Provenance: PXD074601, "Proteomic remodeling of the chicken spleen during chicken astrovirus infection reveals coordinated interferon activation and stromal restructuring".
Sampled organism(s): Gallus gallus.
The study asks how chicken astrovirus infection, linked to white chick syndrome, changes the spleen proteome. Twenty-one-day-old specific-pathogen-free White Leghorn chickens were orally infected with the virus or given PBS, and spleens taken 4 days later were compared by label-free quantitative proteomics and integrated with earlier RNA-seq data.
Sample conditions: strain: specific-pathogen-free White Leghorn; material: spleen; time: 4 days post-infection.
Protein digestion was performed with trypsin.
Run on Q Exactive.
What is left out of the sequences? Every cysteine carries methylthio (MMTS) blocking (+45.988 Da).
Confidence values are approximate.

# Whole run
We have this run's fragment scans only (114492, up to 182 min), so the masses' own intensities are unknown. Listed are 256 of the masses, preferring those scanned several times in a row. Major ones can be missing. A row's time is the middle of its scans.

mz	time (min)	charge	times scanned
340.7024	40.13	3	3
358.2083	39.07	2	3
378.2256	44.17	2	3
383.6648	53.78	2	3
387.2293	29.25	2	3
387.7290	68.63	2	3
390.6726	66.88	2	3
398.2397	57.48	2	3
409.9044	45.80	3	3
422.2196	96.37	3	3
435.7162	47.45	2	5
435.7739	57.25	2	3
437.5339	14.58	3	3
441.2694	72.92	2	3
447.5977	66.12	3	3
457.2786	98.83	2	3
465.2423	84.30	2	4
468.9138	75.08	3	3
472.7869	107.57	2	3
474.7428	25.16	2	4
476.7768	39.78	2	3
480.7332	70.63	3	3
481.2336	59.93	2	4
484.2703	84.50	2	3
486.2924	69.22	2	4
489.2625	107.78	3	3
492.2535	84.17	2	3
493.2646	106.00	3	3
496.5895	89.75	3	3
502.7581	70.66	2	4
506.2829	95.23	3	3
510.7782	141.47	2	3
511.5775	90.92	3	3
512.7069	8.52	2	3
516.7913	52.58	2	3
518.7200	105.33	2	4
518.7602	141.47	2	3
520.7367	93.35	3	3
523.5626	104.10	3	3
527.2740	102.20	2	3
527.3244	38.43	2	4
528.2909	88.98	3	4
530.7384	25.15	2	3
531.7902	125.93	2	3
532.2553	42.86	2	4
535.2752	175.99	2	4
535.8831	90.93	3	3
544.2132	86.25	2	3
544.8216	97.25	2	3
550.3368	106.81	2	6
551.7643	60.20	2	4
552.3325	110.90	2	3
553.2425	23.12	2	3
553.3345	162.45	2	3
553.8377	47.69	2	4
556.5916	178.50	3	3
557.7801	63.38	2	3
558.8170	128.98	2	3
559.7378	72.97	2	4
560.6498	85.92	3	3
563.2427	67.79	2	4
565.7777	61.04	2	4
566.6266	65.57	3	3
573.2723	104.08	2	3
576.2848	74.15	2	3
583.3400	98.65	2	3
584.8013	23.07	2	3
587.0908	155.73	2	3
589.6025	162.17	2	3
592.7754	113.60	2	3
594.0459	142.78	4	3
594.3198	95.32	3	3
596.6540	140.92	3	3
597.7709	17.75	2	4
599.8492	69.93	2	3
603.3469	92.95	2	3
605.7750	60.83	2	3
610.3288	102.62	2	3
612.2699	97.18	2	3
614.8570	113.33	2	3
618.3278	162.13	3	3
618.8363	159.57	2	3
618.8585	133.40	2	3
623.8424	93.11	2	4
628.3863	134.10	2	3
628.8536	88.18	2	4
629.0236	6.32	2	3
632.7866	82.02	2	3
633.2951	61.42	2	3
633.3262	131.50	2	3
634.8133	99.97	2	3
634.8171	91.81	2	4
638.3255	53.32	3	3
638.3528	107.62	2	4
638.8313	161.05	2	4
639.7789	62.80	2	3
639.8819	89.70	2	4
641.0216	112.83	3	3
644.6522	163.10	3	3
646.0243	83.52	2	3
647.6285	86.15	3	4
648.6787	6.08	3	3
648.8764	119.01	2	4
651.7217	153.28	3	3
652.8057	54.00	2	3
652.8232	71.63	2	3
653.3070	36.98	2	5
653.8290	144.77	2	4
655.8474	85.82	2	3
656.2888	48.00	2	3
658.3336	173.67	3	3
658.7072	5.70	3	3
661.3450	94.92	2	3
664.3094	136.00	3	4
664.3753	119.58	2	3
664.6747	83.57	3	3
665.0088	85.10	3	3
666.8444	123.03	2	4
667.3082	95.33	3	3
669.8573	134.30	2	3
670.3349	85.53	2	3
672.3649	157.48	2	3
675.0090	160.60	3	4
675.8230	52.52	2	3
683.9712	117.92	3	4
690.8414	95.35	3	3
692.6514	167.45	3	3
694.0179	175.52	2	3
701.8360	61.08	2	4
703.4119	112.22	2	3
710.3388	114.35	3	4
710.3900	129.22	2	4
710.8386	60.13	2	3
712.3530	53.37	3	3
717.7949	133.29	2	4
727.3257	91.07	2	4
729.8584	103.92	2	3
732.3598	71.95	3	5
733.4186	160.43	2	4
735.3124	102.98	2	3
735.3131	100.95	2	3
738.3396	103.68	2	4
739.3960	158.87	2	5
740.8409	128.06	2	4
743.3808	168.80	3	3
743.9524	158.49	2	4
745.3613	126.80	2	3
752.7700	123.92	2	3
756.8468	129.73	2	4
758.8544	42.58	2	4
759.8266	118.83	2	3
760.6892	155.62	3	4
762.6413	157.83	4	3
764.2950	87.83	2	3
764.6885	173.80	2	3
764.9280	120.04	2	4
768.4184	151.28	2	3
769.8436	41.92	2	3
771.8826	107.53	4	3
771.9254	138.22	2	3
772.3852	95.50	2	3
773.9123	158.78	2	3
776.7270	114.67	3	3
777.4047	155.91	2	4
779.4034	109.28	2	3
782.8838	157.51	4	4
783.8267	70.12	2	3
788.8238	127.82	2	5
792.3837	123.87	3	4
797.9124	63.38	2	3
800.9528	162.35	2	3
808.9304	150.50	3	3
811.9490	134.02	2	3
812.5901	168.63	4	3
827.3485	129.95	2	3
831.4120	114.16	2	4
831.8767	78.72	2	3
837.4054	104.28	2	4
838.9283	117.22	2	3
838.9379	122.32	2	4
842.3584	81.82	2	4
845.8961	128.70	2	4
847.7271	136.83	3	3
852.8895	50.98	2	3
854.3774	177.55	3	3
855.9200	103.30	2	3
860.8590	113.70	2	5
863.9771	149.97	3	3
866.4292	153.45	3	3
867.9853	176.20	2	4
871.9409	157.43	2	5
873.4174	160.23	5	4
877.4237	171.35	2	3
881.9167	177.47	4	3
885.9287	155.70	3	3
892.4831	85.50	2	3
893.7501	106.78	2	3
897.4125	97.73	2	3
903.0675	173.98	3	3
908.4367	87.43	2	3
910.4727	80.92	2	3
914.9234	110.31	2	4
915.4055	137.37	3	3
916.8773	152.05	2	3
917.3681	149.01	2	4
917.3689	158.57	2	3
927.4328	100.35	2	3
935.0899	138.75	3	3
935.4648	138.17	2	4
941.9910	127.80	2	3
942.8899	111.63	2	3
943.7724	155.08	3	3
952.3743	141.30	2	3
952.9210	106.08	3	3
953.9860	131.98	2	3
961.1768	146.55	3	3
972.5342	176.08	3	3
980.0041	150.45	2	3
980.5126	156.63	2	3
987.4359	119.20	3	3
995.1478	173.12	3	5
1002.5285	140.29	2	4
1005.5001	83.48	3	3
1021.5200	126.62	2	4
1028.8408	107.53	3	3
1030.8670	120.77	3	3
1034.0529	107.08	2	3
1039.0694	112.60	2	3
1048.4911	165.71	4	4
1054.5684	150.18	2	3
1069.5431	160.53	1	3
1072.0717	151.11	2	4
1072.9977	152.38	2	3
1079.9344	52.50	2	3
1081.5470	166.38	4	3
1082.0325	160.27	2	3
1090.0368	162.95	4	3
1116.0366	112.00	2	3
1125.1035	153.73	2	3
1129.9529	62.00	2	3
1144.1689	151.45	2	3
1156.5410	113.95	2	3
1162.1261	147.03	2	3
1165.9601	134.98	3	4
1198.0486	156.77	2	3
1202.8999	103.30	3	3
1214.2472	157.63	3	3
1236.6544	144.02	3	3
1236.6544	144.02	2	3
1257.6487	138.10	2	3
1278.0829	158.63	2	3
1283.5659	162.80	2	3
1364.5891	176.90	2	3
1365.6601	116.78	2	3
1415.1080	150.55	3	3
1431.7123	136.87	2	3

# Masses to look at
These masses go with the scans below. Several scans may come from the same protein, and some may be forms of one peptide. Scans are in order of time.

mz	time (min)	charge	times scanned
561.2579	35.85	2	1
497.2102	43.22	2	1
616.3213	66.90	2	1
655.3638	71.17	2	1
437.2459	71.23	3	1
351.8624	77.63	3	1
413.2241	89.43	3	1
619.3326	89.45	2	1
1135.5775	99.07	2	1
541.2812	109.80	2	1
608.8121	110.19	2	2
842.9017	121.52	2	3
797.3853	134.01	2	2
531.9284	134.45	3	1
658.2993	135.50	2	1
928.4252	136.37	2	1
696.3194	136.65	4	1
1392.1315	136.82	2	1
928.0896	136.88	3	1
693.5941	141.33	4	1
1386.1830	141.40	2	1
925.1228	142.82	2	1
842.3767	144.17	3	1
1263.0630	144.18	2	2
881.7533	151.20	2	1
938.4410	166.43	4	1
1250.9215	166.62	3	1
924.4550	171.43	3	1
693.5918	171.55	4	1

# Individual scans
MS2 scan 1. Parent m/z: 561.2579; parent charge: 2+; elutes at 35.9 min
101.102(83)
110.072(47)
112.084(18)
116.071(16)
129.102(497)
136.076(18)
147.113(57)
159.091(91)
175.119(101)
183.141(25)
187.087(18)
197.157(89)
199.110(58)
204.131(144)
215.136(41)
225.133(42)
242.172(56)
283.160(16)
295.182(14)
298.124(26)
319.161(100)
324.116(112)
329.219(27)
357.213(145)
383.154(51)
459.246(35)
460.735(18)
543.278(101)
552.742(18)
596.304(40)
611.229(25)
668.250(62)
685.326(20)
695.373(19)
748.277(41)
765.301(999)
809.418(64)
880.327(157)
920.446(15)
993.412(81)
Leading candidate: KLDPGSAECR, almost certain
Fragment matches: 175.119: y1+ | 324.116: y2+ | 329.219: a3+ | 357.213: b3+ | 383.154: y7++ | 552.742: p-NH3++ | 611.229: y5+ | 668.250: y6+ | 748.277: y7-NH3+ | 765.301: y7+ | 880.327: y8+ | 993.412: y9+

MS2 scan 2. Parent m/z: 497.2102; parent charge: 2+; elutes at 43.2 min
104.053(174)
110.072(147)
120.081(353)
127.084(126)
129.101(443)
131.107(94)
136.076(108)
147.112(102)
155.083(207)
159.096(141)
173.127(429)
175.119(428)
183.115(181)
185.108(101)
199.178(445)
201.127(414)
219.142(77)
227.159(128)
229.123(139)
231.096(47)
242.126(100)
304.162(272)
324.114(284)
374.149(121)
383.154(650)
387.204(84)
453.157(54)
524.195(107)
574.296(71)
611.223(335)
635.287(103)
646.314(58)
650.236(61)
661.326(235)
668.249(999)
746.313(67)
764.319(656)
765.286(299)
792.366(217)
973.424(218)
Compared with scan 1, the neutral mass is about 128.10 Da lighter. Recurring here: that scan's y1+, y2+, y5+, y6+ and y7++.
Leading candidate: LDPGSAECR, almost certain
Fragment matches: 175.119: y1+ | 201.127: a2+ | 324.114: y2+ | 374.149: y7-H2O++ | 383.154: y7++ | 453.157: y3+ | 524.195: y4+ | 611.223: y5+ | 650.236: y6-H2O+ | 668.249: y6+

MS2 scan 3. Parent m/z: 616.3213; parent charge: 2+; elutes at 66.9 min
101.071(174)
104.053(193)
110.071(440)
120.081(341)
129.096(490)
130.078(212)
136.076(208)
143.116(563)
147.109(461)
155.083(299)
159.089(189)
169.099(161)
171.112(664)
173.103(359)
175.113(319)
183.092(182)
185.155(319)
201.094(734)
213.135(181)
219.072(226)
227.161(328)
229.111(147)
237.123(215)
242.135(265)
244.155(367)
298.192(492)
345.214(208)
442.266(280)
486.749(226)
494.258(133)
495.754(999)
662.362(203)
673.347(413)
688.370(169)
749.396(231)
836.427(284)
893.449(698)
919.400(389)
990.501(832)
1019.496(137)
Leading candidate: GLAPGSSGYGPLR, highly likely
Fragment matches: 136.076: immonium Y | 143.116: a2+ | 171.112: b2+ | 486.749: y10-H2O++ | 495.754: y10++ | 662.362: y6+ | 749.396: y7+ | 836.427: y8+ | 893.449: y9+ | 990.501: y10+

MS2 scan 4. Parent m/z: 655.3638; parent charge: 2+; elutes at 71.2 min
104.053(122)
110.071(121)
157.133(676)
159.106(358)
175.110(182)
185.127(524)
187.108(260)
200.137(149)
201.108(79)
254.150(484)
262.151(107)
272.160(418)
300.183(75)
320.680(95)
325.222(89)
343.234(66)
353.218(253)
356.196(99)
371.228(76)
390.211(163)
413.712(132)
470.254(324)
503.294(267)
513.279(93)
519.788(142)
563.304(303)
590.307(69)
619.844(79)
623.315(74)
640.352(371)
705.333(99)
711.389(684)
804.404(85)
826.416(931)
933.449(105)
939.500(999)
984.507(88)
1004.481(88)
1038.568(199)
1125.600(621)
Leading candidate: ALSVLDAHLQSR, almost certain
Fragment matches: 110.071: immonium H | 157.133: a2+ | 185.127: b2+ | 187.108: internal SV | 254.150: b3-H2O+ | 262.151: y2+ | 272.160: b3+ | 343.234: a4+ | 353.218: b4-H2O+ | 356.196: y6++ | 371.228: b4+ | 390.211: y3+ | 413.712: y7++ | 470.254: y8++ | 503.294: y4+ | 519.788: y9++ | 563.304: y10++ | 619.844: y11++ | 640.352: y5+ | 711.389: y6+ | 826.416: y7+ | 939.500: y8+ | 1038.568: y9+ | 1125.600: y10+

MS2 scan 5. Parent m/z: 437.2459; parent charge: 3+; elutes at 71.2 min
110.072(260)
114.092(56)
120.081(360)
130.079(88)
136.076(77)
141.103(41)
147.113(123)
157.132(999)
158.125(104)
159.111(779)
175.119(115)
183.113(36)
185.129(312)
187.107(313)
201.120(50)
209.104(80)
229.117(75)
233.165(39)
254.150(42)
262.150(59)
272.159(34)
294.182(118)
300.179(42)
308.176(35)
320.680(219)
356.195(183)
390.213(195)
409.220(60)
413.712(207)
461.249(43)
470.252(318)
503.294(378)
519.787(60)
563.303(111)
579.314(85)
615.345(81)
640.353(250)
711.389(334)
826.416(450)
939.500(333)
Same neutral mass as scan 4, in a different charge state and at about the same time. The peaks in common include that scan's y6+, y6++, y7+, y7++, y8+, y8++, y9++ and y10++.
Leading candidate: ALSVLDAHLQSR, almost certain
Fragment matches: 110.072: immonium H | 157.132: a2+ | 159.111: internal SV-CO | 175.119: y1+ | 185.129: b2+ | 187.107: internal SV | 209.104: internal AH | 229.117: internal LD | 254.150: b3-H2O+ | 262.150: y2+ | 272.159: b3+ | 320.680: y5++ | 356.195: y6++ | 390.213: y3+ | 413.712: y7++ | 461.249: y8-H2O++ | 470.252: y8++ | 503.294: y4+ | 519.787: y9++ | 563.303: y10++ | 640.353: y5+ | 711.389: y6+ | 826.416: y7+ | 939.500: y8+

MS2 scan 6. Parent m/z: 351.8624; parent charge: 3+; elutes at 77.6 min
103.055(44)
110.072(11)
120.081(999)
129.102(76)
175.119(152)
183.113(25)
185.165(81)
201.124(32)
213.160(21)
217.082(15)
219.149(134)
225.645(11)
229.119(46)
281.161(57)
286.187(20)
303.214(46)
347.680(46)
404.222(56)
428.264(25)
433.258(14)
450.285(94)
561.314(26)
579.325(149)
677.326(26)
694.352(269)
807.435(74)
Leading candidate: FVLDEFKR, almost certain
Fragment matches: 120.081: immonium F | 175.119: y1+ | 185.165: internal VL-CO | 201.124: internal LD-CO | 213.160: internal VL | 219.149: a2+ | 225.645: y3++ | 229.119: internal LD | 281.161: y4-H2O++ | 286.187: y2-NH3+ | 303.214: y2+ | 347.680: y5++ | 404.222: y6++ | 433.258: y3-NH3+ | 450.285: y3+ | 561.314: y4-H2O+ | 579.325: y4+ | 677.326: y5-NH3+ | 694.352: y5+ | 807.435: y6+

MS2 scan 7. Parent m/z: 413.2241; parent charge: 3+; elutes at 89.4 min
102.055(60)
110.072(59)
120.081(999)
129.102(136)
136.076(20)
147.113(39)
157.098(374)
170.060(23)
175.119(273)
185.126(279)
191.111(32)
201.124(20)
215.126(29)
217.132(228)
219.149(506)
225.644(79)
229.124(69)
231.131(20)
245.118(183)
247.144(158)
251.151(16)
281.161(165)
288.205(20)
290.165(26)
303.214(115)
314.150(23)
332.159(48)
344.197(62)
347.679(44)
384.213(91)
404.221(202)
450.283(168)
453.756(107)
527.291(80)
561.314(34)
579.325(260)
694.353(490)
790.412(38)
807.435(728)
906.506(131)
Relative to scan 6, the neutral mass is about 184.09 Da heavier. Shared peaks include scan 6's y2+, y3+, y3++, y4+, y5+, y5++, y6+ and y6++.
Leading candidate: SPFVLDEFKR, almost certain
Fragment matches: 102.055: immonium E | 120.081: immonium F | 157.098: a2+ | 175.119: y1+ | 217.132: y3-NH3++ | 219.149: internal FV-CO | 225.644: y3++ | 247.144: internal FV | 281.161: y4-H2O++ | 290.165: y4++ | 303.214: y2+ | 314.150: b3-H2O+ | 332.159: b3+ | 344.197: internal PFV | 347.679: y5++ | 384.213: y9+++ | 404.221: y6++ | 450.283: y3+ | 453.756: y7++ | 527.291: y8++ | 561.314: y4-H2O+ | 579.325: y4+ | 694.353: y5+ | 790.412: y6-NH3+ | 807.435: y6+ | 906.506: y7+

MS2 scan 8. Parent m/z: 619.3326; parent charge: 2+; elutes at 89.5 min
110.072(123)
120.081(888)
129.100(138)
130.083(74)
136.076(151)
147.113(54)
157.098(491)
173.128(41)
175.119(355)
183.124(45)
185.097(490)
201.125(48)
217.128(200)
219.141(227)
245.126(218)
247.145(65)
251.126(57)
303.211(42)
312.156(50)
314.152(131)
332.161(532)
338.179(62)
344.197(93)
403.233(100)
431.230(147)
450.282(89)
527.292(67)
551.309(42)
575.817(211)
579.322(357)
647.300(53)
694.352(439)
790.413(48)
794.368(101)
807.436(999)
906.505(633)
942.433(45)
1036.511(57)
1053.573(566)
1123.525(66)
Same neutral mass as scan 7, at another charge and at about the same time. The peaks in common include scan 7's y1+, y2+, y3+, y4+, y5+, y6+, y7+ and y8++.
Leading candidate: SPFVLDEFKR, almost certain
Fragment matches: 120.081: immonium F | 157.098: a2+ | 175.119: y1+ | 247.145: internal FV | 303.211: y2+ | 314.152: b3-H2O+ | 332.161: b3+ | 344.197: internal PFV | 403.233: a4+ | 431.230: b4+ | 450.282: y3+ | 527.292: y8++ | 575.817: y9++ | 579.322: y4+ | 694.352: y5+ | 790.413: y6-NH3+ | 807.436: y6+ | 906.505: y7+ | 1053.573: y8+

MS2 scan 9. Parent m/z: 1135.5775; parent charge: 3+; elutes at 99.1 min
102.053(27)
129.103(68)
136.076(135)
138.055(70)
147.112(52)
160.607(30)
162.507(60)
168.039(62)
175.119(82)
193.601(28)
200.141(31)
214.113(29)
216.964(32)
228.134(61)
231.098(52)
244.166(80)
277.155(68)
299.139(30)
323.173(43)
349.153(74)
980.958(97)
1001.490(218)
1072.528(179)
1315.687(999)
Leading candidate: not identified

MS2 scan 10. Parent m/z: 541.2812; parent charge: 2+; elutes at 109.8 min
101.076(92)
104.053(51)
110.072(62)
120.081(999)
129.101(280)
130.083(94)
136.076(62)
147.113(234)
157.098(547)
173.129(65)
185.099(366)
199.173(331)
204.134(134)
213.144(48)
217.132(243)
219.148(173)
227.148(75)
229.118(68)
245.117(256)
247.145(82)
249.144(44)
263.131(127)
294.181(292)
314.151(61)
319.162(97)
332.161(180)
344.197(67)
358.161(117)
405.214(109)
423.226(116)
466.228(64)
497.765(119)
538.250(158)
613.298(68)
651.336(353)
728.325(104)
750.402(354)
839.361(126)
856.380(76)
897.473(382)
Compared with scan 7, this peptide measures about 156.10 Da lighter. Shared peaks include scan 7's b3+. Shifted by that mass: scan 7's y2+ to 147.113 (y1+ here), y3+ to 294.181 (y2+ here), y4+ to 423.226 (y3+ here), y5+ to 538.250 (y4+ here), y6+ to 651.336 (y5+ here).
Leading candidate: SPFVLDEFK, almost certain
Fragment matches: 120.081: immonium F | 129.101: y1-H2O+ | 147.113: y1+ | 157.098: a2+ | 219.148: internal FV-CO | 229.118: internal LD | 247.145: internal FV | 294.181: y2+ | 314.151: b3-H2O+ | 332.161: b3+ | 344.197: internal PFV | 358.161: internal LDE | 405.214: y3-H2O+ | 423.226: y3+ | 497.765: y8++ | 538.250: y4+ | 651.336: y5+ | 750.402: y6+ | 897.473: y7+

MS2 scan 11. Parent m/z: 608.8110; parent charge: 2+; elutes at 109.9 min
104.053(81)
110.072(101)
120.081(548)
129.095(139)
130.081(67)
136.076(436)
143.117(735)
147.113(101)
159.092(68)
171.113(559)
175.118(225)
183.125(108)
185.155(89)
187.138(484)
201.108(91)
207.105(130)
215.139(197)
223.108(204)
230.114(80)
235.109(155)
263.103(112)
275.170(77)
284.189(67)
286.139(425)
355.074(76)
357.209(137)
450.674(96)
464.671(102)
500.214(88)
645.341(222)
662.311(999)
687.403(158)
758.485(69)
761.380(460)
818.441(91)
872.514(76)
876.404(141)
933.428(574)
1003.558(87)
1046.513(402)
Leading candidate: AVLGDVPLCQR, almost certain
Fragment matches: 143.117: a2+ | 171.113: b2+ | 175.118: y1+ | 286.139: internal LGD | 662.311: y5+ | 761.380: y6+ | 876.404: y7+ | 933.428: y8+ | 1046.513: y9+

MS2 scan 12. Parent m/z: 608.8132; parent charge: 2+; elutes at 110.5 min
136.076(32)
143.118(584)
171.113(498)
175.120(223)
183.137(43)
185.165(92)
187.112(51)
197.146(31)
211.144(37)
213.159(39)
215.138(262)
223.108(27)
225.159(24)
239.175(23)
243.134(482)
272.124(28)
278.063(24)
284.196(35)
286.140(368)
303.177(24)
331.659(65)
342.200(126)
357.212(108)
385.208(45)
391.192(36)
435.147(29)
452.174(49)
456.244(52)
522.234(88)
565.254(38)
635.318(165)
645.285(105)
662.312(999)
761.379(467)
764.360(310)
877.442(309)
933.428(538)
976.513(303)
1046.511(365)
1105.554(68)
The same precursor as scan 11. Shared peaks include scan 11's b2+, y1+, y5+, y6+, y8+ and y9+.
Leading candidate: AVLGDVPLCQR, almost certain
Fragment matches: 143.118: a2+ | 171.113: b2+ | 175.120: y1+ | 185.165: internal VL-CO | 211.144: internal PL | 213.159: internal VL | 272.124: internal GDV | 278.063: internal CQ | 284.196: b3+ | 286.140: internal LGD | 303.177: y2+ | 331.659: y5++ | 385.208: internal VLGD | 435.147: y3-NH3+ | 452.174: y3+ | 456.244: b5+ | 565.254: y4+ | 645.285: y5-NH3+ | 662.312: y5+ | 761.379: y6+ | 933.428: y8+ | 1046.511: y9+

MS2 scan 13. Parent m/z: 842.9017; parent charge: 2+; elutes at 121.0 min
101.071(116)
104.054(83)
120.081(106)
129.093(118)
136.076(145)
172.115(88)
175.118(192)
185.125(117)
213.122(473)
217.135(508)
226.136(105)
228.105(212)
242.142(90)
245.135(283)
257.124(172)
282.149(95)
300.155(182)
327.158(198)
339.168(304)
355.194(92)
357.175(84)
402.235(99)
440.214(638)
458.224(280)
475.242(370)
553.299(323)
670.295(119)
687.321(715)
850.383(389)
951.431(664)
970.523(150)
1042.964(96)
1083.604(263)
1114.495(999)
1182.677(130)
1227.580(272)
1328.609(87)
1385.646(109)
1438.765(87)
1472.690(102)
Leading candidate: (ac)-AVSGTLYTYPDNWR, almost certain
Fragment matches: 136.076: immonium Y | 175.118: y1+ | 213.122: b2+ | 300.155: b3+ | 339.168: b4-H2O+ | 357.175: b4+ | 440.214: b5-H2O+ | 458.224: b5+ | 475.242: y3+ | 553.299: b6-H2O+ | 670.295: y5-NH3+ | 687.321: y5+ | 850.383: y6+ | 951.431: y7+ | 1114.495: y8+ | 1227.580: y9+ | 1385.646: y11+ | 1472.690: y12+

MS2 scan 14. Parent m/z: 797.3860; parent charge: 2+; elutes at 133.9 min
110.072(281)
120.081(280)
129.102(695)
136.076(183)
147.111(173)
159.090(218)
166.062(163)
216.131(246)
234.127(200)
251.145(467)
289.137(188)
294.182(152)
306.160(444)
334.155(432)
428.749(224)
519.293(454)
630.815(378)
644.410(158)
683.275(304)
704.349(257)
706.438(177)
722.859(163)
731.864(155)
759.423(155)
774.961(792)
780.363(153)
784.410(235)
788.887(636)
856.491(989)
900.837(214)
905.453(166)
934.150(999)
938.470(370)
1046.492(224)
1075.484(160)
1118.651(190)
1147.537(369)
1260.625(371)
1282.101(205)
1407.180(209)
Leading candidate: WFLTCLHQPQFK, almost certain
Fragment matches: 110.072: immonium H | 120.081: immonium F | 129.102: y1-H2O+ | 147.111: y1+ | 159.090: immonium W | 294.182: y2+ | 306.160: a2+ | 334.155: b2+ | 519.293: y4+ | 630.815: y10++ | 704.349: y11++ | 784.410: y6+ | 1046.492: y8+ | 1075.484: b8+ | 1147.537: y9+ | 1260.625: y10+

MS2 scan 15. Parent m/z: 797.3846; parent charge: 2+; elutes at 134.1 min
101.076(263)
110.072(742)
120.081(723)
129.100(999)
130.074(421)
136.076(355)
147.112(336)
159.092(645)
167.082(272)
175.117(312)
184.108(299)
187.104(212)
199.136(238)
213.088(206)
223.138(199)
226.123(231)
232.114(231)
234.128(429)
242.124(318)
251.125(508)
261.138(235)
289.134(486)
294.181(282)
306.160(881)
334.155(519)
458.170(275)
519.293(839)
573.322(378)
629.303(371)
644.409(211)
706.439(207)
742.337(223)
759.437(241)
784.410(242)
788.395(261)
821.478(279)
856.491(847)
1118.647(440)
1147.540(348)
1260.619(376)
Same precursor as scan 14 and at about the same time. Shared peaks include scan 14's b2+, y1+, y2+, y4+, y6+, y9+ and y10+.
Leading candidate: WFLTCLHQPQFK, highly likely
Fragment matches: 110.072: immonium H | 120.081: immonium F | 129.100: y1-H2O+ | 147.112: y1+ | 159.092: immonium W | 294.181: y2+ | 306.160: a2+ | 334.155: b2+ | 519.293: y4+ | 784.410: y6+ | 1147.540: y9+ | 1260.619: y10+

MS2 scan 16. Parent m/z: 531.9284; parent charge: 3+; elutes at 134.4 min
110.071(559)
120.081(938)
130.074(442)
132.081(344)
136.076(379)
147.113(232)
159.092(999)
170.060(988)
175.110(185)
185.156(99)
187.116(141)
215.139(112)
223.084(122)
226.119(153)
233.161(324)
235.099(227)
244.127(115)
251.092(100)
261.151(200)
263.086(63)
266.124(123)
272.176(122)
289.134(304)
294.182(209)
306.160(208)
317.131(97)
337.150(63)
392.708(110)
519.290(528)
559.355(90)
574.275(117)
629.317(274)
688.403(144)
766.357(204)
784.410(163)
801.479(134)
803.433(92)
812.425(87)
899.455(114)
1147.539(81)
Same neutral mass as scan 14, at another charge. The peaks in common include that scan's y1+, y2+, y4+, y6+ and y9+.
Leading candidate: WFLTCLHQPQFK, highly likely
Fragment matches: 110.071: immonium H | 120.081: immonium F | 147.113: y1+ | 159.092: immonium W | 215.139: internal LT | 226.119: internal QP | 266.124: internal HQ | 294.182: y2+ | 306.160: a2+ | 392.708: y6++ | 519.290: y4+ | 574.275: y9++ | 784.410: y6+ | 1147.539: y9+

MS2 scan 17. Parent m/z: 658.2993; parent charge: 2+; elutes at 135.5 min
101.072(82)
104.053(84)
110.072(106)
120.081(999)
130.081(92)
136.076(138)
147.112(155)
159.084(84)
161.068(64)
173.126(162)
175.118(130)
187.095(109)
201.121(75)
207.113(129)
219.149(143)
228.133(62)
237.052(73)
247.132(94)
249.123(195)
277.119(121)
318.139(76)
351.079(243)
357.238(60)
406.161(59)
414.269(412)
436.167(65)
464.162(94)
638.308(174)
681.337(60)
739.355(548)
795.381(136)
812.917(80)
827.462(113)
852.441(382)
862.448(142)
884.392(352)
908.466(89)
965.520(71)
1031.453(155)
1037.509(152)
Leading candidate: SCNLITGMFQR, almost certain
Fragment matches: 101.072: immonium Q | 104.053: immonium M | 120.081: immonium F | 175.118: y1+ | 228.133: internal NL | 351.079: b3+ | 436.167: a4+ | 464.162: b4+ | 638.308: y5+ | 739.355: y6+ | 852.441: y7+ | 965.520: y8+

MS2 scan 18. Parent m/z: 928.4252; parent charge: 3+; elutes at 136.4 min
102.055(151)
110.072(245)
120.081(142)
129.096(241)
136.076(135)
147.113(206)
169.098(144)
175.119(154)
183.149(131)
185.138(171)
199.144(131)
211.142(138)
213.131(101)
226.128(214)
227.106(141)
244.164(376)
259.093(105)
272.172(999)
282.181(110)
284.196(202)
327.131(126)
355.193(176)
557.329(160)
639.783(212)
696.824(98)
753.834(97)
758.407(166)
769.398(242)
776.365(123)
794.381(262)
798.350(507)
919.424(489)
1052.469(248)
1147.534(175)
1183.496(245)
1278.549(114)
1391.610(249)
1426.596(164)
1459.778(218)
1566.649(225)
Leading candidate: EKEAHGAAPEEELDECEQALLAEPK with an M+1 precursor, highly likely
Fragment matches: 102.055: a1+ | 110.072: immonium H | 147.113: y1+ | 244.164: y2+ | 355.193: y3-H2O+ | 557.329: y5+ | 639.783: b12++ | 753.834: b14++ | 776.365: b8-H2O+ | 794.381: b8+ | 1147.534: y10+ | 1278.549: b12+ | 1391.610: y12+

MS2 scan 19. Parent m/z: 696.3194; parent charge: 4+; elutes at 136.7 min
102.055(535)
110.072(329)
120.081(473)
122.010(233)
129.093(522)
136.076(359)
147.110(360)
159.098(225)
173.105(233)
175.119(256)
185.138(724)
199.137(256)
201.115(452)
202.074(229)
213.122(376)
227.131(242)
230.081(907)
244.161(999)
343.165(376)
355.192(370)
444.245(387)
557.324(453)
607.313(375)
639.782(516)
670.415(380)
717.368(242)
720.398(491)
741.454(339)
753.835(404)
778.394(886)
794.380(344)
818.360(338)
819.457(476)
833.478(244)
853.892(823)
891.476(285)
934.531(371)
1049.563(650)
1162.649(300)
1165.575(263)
Leading candidate: EKEAHGAAPEEELDECEQALLAEPK, highly likely
Fragment matches: 102.055: a1+ | 110.072: immonium H | 355.192: y3-H2O+ | 444.245: y4+ | 557.324: y5+ | 639.782: b12++ | 670.415: y6+ | 741.454: y7+ | 753.835: b14++ | 794.380: b8+ | 818.360: b15++

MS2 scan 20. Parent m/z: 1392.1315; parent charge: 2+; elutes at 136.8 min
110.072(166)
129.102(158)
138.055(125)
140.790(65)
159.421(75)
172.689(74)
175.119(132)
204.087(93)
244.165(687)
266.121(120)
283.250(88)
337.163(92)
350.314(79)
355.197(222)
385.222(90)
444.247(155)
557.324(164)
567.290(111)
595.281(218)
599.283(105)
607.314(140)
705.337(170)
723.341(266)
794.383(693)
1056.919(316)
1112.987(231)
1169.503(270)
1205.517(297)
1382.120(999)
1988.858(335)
Leading candidate: EKEAHGAAPEEELDECEQALLAEPK with an M+1 precursor, highly likely
Fragment matches: 110.072: immonium H | 129.102: y1-H2O+ | 244.165: y2+ | 337.163: internal AHGA | 355.197: y3-H2O+ | 444.247: y4+ | 557.324: y5+ | 567.290: a5+ | 595.281: b5+ | 705.337: b7-H2O+ | 723.341: b7+ | 794.383: b8+ | 1056.919: b19++ | 1205.517: b22++ | 1988.858: y17+

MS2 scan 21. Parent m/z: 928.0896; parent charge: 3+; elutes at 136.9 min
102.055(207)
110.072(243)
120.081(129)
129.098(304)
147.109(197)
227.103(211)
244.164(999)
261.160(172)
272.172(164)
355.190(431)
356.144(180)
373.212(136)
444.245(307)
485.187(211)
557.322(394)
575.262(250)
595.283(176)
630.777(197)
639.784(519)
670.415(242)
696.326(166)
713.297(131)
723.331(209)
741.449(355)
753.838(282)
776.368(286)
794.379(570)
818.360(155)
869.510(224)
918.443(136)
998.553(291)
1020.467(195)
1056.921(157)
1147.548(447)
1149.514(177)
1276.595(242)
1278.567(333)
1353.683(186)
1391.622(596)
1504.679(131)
Same neutral mass as scan 19, in a different charge state and at about the same time. The peaks in common include scan 19's b8+, b12++, b14++, b15++, y4+, y5+, y6+ and y7+.
Leading candidate: EKEAHGAAPEEELDECEQALLAEPK, almost certain
Fragment matches: 102.055: a1+ | 110.072: immonium H | 227.103: internal PE | 244.164: y2+ | 356.144: internal PEE | 373.212: y3+ | 444.245: y4+ | 485.187: internal PEEE | 557.322: y5+ | 575.262: b11++ | 595.283: b5+ | 630.777: b12-H2O++ | 639.784: b12++ | 670.415: y6+ | 696.326: b13++ | 713.297: internal PEEELD | 741.449: y7+ | 753.838: b14++ | 776.368: b8-H2O+ | 794.379: b8+ | 818.360: b15++ | 869.510: y8+ | 998.553: y9+ | 1020.467: b10+ | 1056.921: b19++ | 1147.548: y10+ | 1149.514: b11+ | 1276.595: y11+ | 1278.567: b12+ | 1391.622: p++

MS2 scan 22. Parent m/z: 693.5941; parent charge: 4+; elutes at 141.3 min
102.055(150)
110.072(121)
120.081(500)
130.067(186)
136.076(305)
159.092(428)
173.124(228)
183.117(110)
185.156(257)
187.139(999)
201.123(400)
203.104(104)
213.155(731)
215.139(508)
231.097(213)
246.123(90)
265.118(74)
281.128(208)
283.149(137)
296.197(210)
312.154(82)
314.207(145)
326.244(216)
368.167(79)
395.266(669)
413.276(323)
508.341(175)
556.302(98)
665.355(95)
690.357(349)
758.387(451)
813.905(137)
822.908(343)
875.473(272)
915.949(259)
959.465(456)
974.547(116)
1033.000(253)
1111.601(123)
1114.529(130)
Leading candidate: TLVTEYFSWEGEFAHVGKPFNQGK, almost certain
Fragment matches: 102.055: immonium E | 110.072: immonium H | 120.081: immonium F | 136.076: immonium Y | 159.092: immonium W | 201.123: internal VT | 203.104: internal TE-CO | 215.139: b2+ | 231.097: internal TE | 296.197: b3-H2O+ | 314.207: b3+ | 556.302: y10++ | 665.355: y12++ | 690.357: y6+ | 758.387: y14++ | 813.905: y15-H2O++ | 822.908: y15++ | 875.473: y8+ | 915.949: y16++ | 959.465: y17++ | 974.547: y9+ | 1033.000: y18++ | 1111.601: y10+ | 1114.529: y19++

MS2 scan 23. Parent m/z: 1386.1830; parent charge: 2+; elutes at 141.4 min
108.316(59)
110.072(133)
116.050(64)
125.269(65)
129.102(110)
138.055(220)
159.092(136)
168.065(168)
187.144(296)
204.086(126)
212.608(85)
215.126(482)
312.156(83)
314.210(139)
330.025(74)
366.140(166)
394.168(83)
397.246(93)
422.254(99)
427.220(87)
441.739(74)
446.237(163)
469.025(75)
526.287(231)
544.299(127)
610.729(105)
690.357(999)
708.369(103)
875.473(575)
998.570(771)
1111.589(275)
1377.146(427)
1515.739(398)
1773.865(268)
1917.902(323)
Same neutral mass as scan 22, at another charge and at about the same time. Recurring here: scan 22's b3+, y6+, y8+ and y10+.
Leading candidate: TLVTEYFSWEGEFAHVGKPFNQGK, highly likely
Fragment matches: 110.072: immonium H | 129.102: y1-H2O+ | 159.092: immonium W | 187.144: a2+ | 314.210: b3+ | 397.246: b4-H2O+ | 422.254: internal HVGK | 446.237: y4+ | 526.287: b5-H2O+ | 544.299: b5+ | 690.357: y6+ | 875.473: y8+ | 1111.589: y10+ | 1917.902: y17+

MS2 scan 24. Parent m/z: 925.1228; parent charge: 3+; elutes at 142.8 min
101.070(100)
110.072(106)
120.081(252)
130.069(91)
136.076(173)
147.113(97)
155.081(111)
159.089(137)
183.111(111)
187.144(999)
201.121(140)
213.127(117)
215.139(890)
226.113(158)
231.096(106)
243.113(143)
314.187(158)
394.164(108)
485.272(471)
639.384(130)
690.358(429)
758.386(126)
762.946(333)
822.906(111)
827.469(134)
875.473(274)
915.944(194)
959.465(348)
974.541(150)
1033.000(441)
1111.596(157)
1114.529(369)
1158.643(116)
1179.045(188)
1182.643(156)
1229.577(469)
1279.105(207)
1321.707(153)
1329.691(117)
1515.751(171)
Leading candidate: TLVTEYFSWEGEFAHVGKPFNQGK with an M+2 precursor, almost certain
Fragment matches: 101.070: immonium Q | 110.072: immonium H | 120.081: immonium F | 136.076: immonium Y | 147.113: y1+ | 187.144: a2+ | 215.139: b2+ | 231.096: internal TE | 690.358: y6+ | 758.386: y14++ | 822.906: y15++ | 875.473: y8+ | 915.944: y16++ | 959.465: y17++ | 974.541: y9+ | 1033.000: y18++ | 1111.596: y10+ | 1114.529: y19++ | 1179.045: y20++ | 1182.643: y11+ | 1229.577: y21++ | 1279.105: y22++ | 1329.691: y12+ | 1515.751: y14+

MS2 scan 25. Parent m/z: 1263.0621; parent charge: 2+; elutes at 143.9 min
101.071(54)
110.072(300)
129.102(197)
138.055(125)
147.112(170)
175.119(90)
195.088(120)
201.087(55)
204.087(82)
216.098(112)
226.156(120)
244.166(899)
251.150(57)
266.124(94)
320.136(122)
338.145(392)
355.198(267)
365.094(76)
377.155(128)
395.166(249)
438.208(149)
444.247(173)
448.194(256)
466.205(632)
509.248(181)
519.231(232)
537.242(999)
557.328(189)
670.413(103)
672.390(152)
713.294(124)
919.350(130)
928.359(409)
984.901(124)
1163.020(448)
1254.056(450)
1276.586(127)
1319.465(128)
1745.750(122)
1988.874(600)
Against scan 21, the neutral mass is about 257.14 Da lighter. Shared peaks include that scan's y2+, y4+, y5+, y6+ and y11+. Moved by the same mass, divided by the ion's charge: scan 21's b5+ to 338.145 (b3+ here), b8+ to 537.242 (b6+ here), b19++ to 928.359 (b17++ here).
Leading candidate: EAHGAAPEEELDECEQALLAEPK, almost certain
Fragment matches: 101.071: immonium Q | 110.072: immonium H | 129.102: y1-H2O+ | 147.112: y1+ | 195.088: internal HG | 201.087: b2+ | 226.156: y2-H2O+ | 244.166: y2+ | 266.124: internal AHG | 320.136: b3-H2O+ | 338.145: b3+ | 355.198: y3-H2O+ | 377.155: b4-H2O+ | 395.166: b4+ | 438.208: a5+ | 444.247: y4+ | 448.194: b5-H2O+ | 466.205: b5+ | 509.248: a6+ | 519.231: b6-H2O+ | 537.242: b6+ | 557.328: y5+ | 670.413: y6+ | 713.294: internal PEEELD | 919.350: b17-H2O++ | 928.359: b17++ | 984.901: b18++ | 1163.020: y21++ | 1254.056: p-H2O++ | 1276.586: y11+ | 1745.750: y15-NH3+ | 1988.874: y17+

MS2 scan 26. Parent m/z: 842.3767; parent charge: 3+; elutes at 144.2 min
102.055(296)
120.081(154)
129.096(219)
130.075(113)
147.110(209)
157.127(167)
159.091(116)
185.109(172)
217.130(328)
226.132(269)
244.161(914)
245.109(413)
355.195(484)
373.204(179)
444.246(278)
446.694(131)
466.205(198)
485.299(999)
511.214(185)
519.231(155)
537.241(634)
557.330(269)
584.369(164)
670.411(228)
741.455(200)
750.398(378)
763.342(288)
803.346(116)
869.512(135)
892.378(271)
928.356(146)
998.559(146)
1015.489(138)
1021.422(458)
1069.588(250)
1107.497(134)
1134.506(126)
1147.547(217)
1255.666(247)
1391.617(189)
The same neutral mass as scan 25, at another charge and at about the same time. The peaks in common include that scan's b5+, b6+, b17++, y4+, y5+ and y6+.
Leading candidate: EAHGAAPEEELDECEQALLAEPK, almost certain
Fragment matches: 102.055: a1+ | 355.195: y3-H2O+ | 373.204: y3+ | 444.246: y4+ | 446.694: b9++ | 466.205: b5+ | 511.214: b10++ | 519.231: b6-H2O+ | 537.241: b6+ | 557.330: y5+ | 670.411: y6+ | 741.455: y7+ | 763.342: b8+ | 869.512: y8+ | 892.378: b9+ | 928.356: b17++ | 998.559: y9+ | 1021.422: b10+ | 1134.506: b11+ | 1147.547: y10+ | 1391.617: y12+

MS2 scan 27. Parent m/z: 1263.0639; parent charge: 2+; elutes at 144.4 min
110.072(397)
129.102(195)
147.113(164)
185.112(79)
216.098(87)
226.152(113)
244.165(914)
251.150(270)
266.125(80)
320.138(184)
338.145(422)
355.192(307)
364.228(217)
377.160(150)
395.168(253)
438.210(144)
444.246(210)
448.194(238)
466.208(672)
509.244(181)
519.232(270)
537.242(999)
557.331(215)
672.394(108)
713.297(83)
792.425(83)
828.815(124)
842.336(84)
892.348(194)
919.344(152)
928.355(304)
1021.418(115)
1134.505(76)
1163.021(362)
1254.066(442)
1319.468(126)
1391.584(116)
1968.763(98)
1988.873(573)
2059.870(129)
The same precursor as scan 25. Shared peaks include scan 25's b6+, b17++, y1+, y2+, y4+, y5+, y17+ and y21++.
Leading candidate: EAHGAAPEEELDECEQALLAEPK, almost certain
Fragment matches: 110.072: immonium H | 129.102: y1-H2O+ | 147.113: y1+ | 244.165: y2+ | 266.125: internal AHG | 320.138: b3-H2O+ | 338.145: b3+ | 355.192: y3-H2O+ | 377.160: b4-H2O+ | 395.168: b4+ | 438.210: a5+ | 444.246: y4+ | 448.194: b5-H2O+ | 466.208: b5+ | 509.244: a6+ | 519.232: b6-H2O+ | 537.242: b6+ | 557.331: y5+ | 713.297: internal PEEELD | 828.815: b15++ | 919.344: b17-H2O++ | 928.355: b17++ | 1021.418: b10+ | 1134.505: b11+ | 1163.021: y21++ | 1254.066: p-H2O++ | 1968.763: b18+ | 1988.873: y17+

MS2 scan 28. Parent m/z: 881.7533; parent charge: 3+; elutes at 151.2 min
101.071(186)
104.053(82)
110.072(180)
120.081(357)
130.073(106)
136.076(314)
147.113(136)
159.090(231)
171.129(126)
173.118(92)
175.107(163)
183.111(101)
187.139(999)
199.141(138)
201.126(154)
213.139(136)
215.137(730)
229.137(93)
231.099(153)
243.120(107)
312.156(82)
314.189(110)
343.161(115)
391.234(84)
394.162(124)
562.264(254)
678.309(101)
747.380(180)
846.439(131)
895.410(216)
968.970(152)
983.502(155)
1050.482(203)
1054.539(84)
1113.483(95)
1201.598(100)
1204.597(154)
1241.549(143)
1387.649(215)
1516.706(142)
Against scan 22, the neutral mass is about 128.11 Da lighter. The peaks in common include that scan's b2+. Shifted by that mass, divided by the ion's charge: that scan's y8+ to 747.380 (y7+ here), y9+ to 846.439 (y8+ here), y10+ to 983.502 (y9+ here), y17++ to 895.410 (y16++ here), y19++ to 1050.482 (y18++ here).
Leading candidate: TLVTEYFSWEGEFAHVGKPFNQG, almost certain
Fragment matches: 101.071: immonium Q | 110.072: immonium H | 120.081: immonium F | 136.076: immonium Y | 159.090: immonium W | 215.137: b2+ | 231.099: internal TE | 394.162: internal TEY | 562.264: y5+ | 747.380: y7+ | 846.439: y8+ | 895.410: y16++ | 983.502: y9+ | 1050.482: y18++ | 1054.539: y10+ | 1201.598: y11+ | 1387.649: y13+ | 1516.706: y14+

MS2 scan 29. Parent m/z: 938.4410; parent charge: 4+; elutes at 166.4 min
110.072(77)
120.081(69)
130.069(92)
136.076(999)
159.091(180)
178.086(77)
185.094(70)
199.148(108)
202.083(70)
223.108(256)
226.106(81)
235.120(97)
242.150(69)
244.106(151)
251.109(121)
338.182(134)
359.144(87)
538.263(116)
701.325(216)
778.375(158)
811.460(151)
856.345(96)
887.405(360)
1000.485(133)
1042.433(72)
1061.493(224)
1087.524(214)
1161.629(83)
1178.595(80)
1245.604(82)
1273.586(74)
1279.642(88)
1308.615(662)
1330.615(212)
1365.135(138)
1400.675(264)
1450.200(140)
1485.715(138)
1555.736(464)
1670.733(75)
Leading candidate: YSNEDTAAVALPHLWQHFDPQGWSLWYAEYR, almost certain
Fragment matches: 110.072: immonium H | 120.081: immonium F | 136.076: immonium Y | 159.091: immonium W | 202.083: internal SN | 223.108: a2+ | 235.120: internal PH | 242.150: internal AAV | 244.106: internal GW | 338.182: y2+ | 538.263: y4+ | 701.325: y5+ | 778.375: y12++ | 887.405: y6+ | 1000.485: y7+ | 1087.524: y8+ | 1273.586: y9+ | 1308.615: y20++ | 1330.615: y10+ | 1365.135: y21++ | 1400.675: y22++ | 1450.200: y23++ | 1485.715: y24++ | 1555.736: y12+ | 1670.733: y13+

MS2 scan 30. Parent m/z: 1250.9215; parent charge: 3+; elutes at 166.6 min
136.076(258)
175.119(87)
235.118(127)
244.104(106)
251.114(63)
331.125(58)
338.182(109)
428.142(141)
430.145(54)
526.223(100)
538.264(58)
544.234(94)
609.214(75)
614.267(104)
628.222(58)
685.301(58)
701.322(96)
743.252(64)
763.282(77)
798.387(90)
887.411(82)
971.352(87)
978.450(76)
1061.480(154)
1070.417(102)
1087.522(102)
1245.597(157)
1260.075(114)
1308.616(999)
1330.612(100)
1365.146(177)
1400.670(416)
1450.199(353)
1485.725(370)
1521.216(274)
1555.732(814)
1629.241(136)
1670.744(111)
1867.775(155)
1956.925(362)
The same neutral mass as scan 29, in a different charge state and at about the same time. Shared peaks include scan 29's y10+, y12+, y13+, y20++, y21++, y22++, y23++ and y24++.
Leading candidate: YSNEDTAAVALPHLWQHFDPQGWSLWYAEYR, almost certain
Fragment matches: 136.076: immonium Y | 175.119: y1+ | 235.118: internal PH | 331.125: internal SNE | 338.182: y2+ | 538.264: y4+ | 609.214: b5+ | 701.322: y5+ | 763.282: b7-H2O+ | 887.411: y6+ | 1087.522: y8+ | 1260.075: y19++ | 1308.616: y20++ | 1330.612: y10+ | 1365.146: y21++ | 1400.670: y22++ | 1450.199: y23++ | 1485.725: y24++ | 1521.216: y25++ | 1555.732: y12+ | 1670.744: y13+

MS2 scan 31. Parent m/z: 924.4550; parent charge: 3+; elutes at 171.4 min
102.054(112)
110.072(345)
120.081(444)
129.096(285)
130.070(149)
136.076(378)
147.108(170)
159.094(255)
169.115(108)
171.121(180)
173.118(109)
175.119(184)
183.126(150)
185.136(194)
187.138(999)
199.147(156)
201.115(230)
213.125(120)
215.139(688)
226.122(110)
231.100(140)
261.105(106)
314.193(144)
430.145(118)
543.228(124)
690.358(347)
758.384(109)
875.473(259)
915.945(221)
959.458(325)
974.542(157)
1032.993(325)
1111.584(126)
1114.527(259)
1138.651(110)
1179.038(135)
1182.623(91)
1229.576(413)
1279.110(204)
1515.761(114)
The same neutral mass as scan 22, at another charge, but 30 min later. The peaks in common include that scan's y8+, y9+, y10+, y14++, y16++, y17++, y18++ and y19++.
Leading candidate: TLVTEYFSWEGEFAHVGKPFNQGK, almost certain
Fragment matches: 102.054: immonium E | 110.072: immonium H | 120.081: immonium F | 136.076: immonium Y | 159.094: immonium W | 215.139: b2+ | 690.358: y6+ | 758.384: y14++ | 875.473: y8+ | 915.945: y16++ | 959.458: y17++ | 974.542: y9+ | 1032.993: y18++ | 1111.584: y10+ | 1114.527: y19++ | 1179.038: y20++ | 1182.623: y11+ | 1229.576: y21++ | 1279.110: y22++ | 1515.761: y14+

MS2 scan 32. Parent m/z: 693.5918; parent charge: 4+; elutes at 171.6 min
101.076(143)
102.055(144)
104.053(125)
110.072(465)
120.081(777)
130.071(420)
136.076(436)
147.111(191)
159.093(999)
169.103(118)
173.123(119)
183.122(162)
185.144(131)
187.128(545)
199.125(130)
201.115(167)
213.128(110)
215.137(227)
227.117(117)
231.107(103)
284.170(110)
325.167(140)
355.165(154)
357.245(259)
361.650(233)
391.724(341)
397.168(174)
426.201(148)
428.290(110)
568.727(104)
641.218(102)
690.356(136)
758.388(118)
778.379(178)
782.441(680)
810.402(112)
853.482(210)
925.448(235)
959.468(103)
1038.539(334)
The same neutral mass as scan 31, at another charge and at about the same time. Recurring here: scan 31's b2+, y6+, y14++ and y17++.
Leading candidate: TLVTEYFSWEGEFAHVGKPFNQGK, about even
Fragment matches: 102.055: immonium E | 110.072: immonium H | 120.081: immonium F | 136.076: immonium Y | 147.111: y1+ | 159.093: immonium W | 215.137: b2+ | 690.356: y6+ | 758.388: y14++ | 959.468: y17++

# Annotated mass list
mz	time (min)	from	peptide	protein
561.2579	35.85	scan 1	KLDPGSAECR	Eukaryotic translation elongation factor 1 gamma (A0A8V0X0T8)
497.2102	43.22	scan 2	LDPGSAECR	Eukaryotic translation elongation factor 1 gamma (A0A8V0X0T8)
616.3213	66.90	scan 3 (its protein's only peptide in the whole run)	GLAPGSSGYGPLR	Large ribosomal subunit protein mL52 (A0A8V0XMD7) (rests on one peptide)
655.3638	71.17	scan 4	ALSVLDAHLQSR	Eukaryotic translation elongation factor 1 gamma (A0A8V0X0T8)
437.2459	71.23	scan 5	ALSVLDAHLQSR	Eukaryotic translation elongation factor 1 gamma (A0A8V0X0T8)
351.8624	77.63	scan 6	FVLDEFKR	Eukaryotic translation elongation factor 1 gamma (A0A8V0X0T8)
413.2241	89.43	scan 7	SPFVLDEFKR	Eukaryotic translation elongation factor 1 gamma (A0A8V0X0T8)
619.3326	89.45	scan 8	SPFVLDEFKR	Eukaryotic translation elongation factor 1 gamma (A0A8V0X0T8)
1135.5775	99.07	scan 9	unlabelled	-
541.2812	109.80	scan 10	SPFVLDEFK	Eukaryotic translation elongation factor 1 gamma (A0A8V0X0T8)
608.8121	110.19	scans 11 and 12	AVLGDVPLCQR	Eukaryotic translation elongation factor 1 gamma (A0A8V0X0T8)
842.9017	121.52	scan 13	(ac)-AVSGTLYTYPDNWR	Eukaryotic translation elongation factor 1 gamma (A0A8V0X0T8)
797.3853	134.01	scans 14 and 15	WFLTCLHQPQFK	Eukaryotic translation elongation factor 1 gamma (A0A8V0X0T8)
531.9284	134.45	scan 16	WFLTCLHQPQFK	Eukaryotic translation elongation factor 1 gamma (A0A8V0X0T8)
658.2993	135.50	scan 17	SCNLITGMFQR	Eukaryotic translation elongation factor 1 gamma (A0A8V0X0T8)
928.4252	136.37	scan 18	EKEAHGAAPEEELDECEQALLAEPK with an M+1 precursor	Eukaryotic translation elongation factor 1 gamma (A0A8V0X0T8)
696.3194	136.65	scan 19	EKEAHGAAPEEELDECEQALLAEPK	Eukaryotic translation elongation factor 1 gamma (A0A8V0X0T8)
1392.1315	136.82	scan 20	EKEAHGAAPEEELDECEQALLAEPK with an M+1 precursor	Eukaryotic translation elongation factor 1 gamma (A0A8V0X0T8)
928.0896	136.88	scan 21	EKEAHGAAPEEELDECEQALLAEPK	Eukaryotic translation elongation factor 1 gamma (A0A8V0X0T8)
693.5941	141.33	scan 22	TLVTEYFSWEGEFAHVGKPFNQGK	Eukaryotic translation elongation factor 1 gamma (A0A8V0X0T8)
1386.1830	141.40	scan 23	TLVTEYFSWEGEFAHVGKPFNQGK	Eukaryotic translation elongation factor 1 gamma (A0A8V0X0T8)
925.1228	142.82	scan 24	TLVTEYFSWEGEFAHVGKPFNQGK with an M+2 precursor	Eukaryotic translation elongation factor 1 gamma (A0A8V0X0T8)
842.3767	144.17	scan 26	EAHGAAPEEELDECEQALLAEPK	Eukaryotic translation elongation factor 1 gamma (A0A8V0X0T8)
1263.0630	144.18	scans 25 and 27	EAHGAAPEEELDECEQALLAEPK	Eukaryotic translation elongation factor 1 gamma (A0A8V0X0T8)
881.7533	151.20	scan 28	TLVTEYFSWEGEFAHVGKPFNQG	Eukaryotic translation elongation factor 1 gamma (A0A8V0X0T8)
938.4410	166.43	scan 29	YSNEDTAAVALPHLWQHFDPQGWSLWYAEYR	Eukaryotic translation elongation factor 1 gamma (A0A8V0X0T8)
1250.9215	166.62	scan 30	YSNEDTAAVALPHLWQHFDPQGWSLWYAEYR	Eukaryotic translation elongation factor 1 gamma (A0A8V0X0T8)
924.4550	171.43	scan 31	TLVTEYFSWEGEFAHVGKPFNQGK	Eukaryotic translation elongation factor 1 gamma (A0A8V0X0T8)
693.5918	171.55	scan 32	TLVTEYFSWEGEFAHVGKPFNQGK (uncertain)	Eukaryotic translation elongation factor 1 gamma (A0A8V0X0T8), if the peptide is right

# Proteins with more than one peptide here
- Scans 1, 2, 4, 5, 6, 7, 8, 10, 11, 12, 13, 14, 15, 16, 17, 18, 19, 20, 21, 22, 23, 24, 25, 26, 27, 28, 29, 30 and 31: 15 peptides of Eukaryotic translation elongation factor 1 gamma (A0A8V0X0T8). These scans cover residues 70-83, 225-236, 277-299, 342-366, 377-386, 388-418, 429-439 and 492-525 of its 528 residues. Scan 32 may belong here too.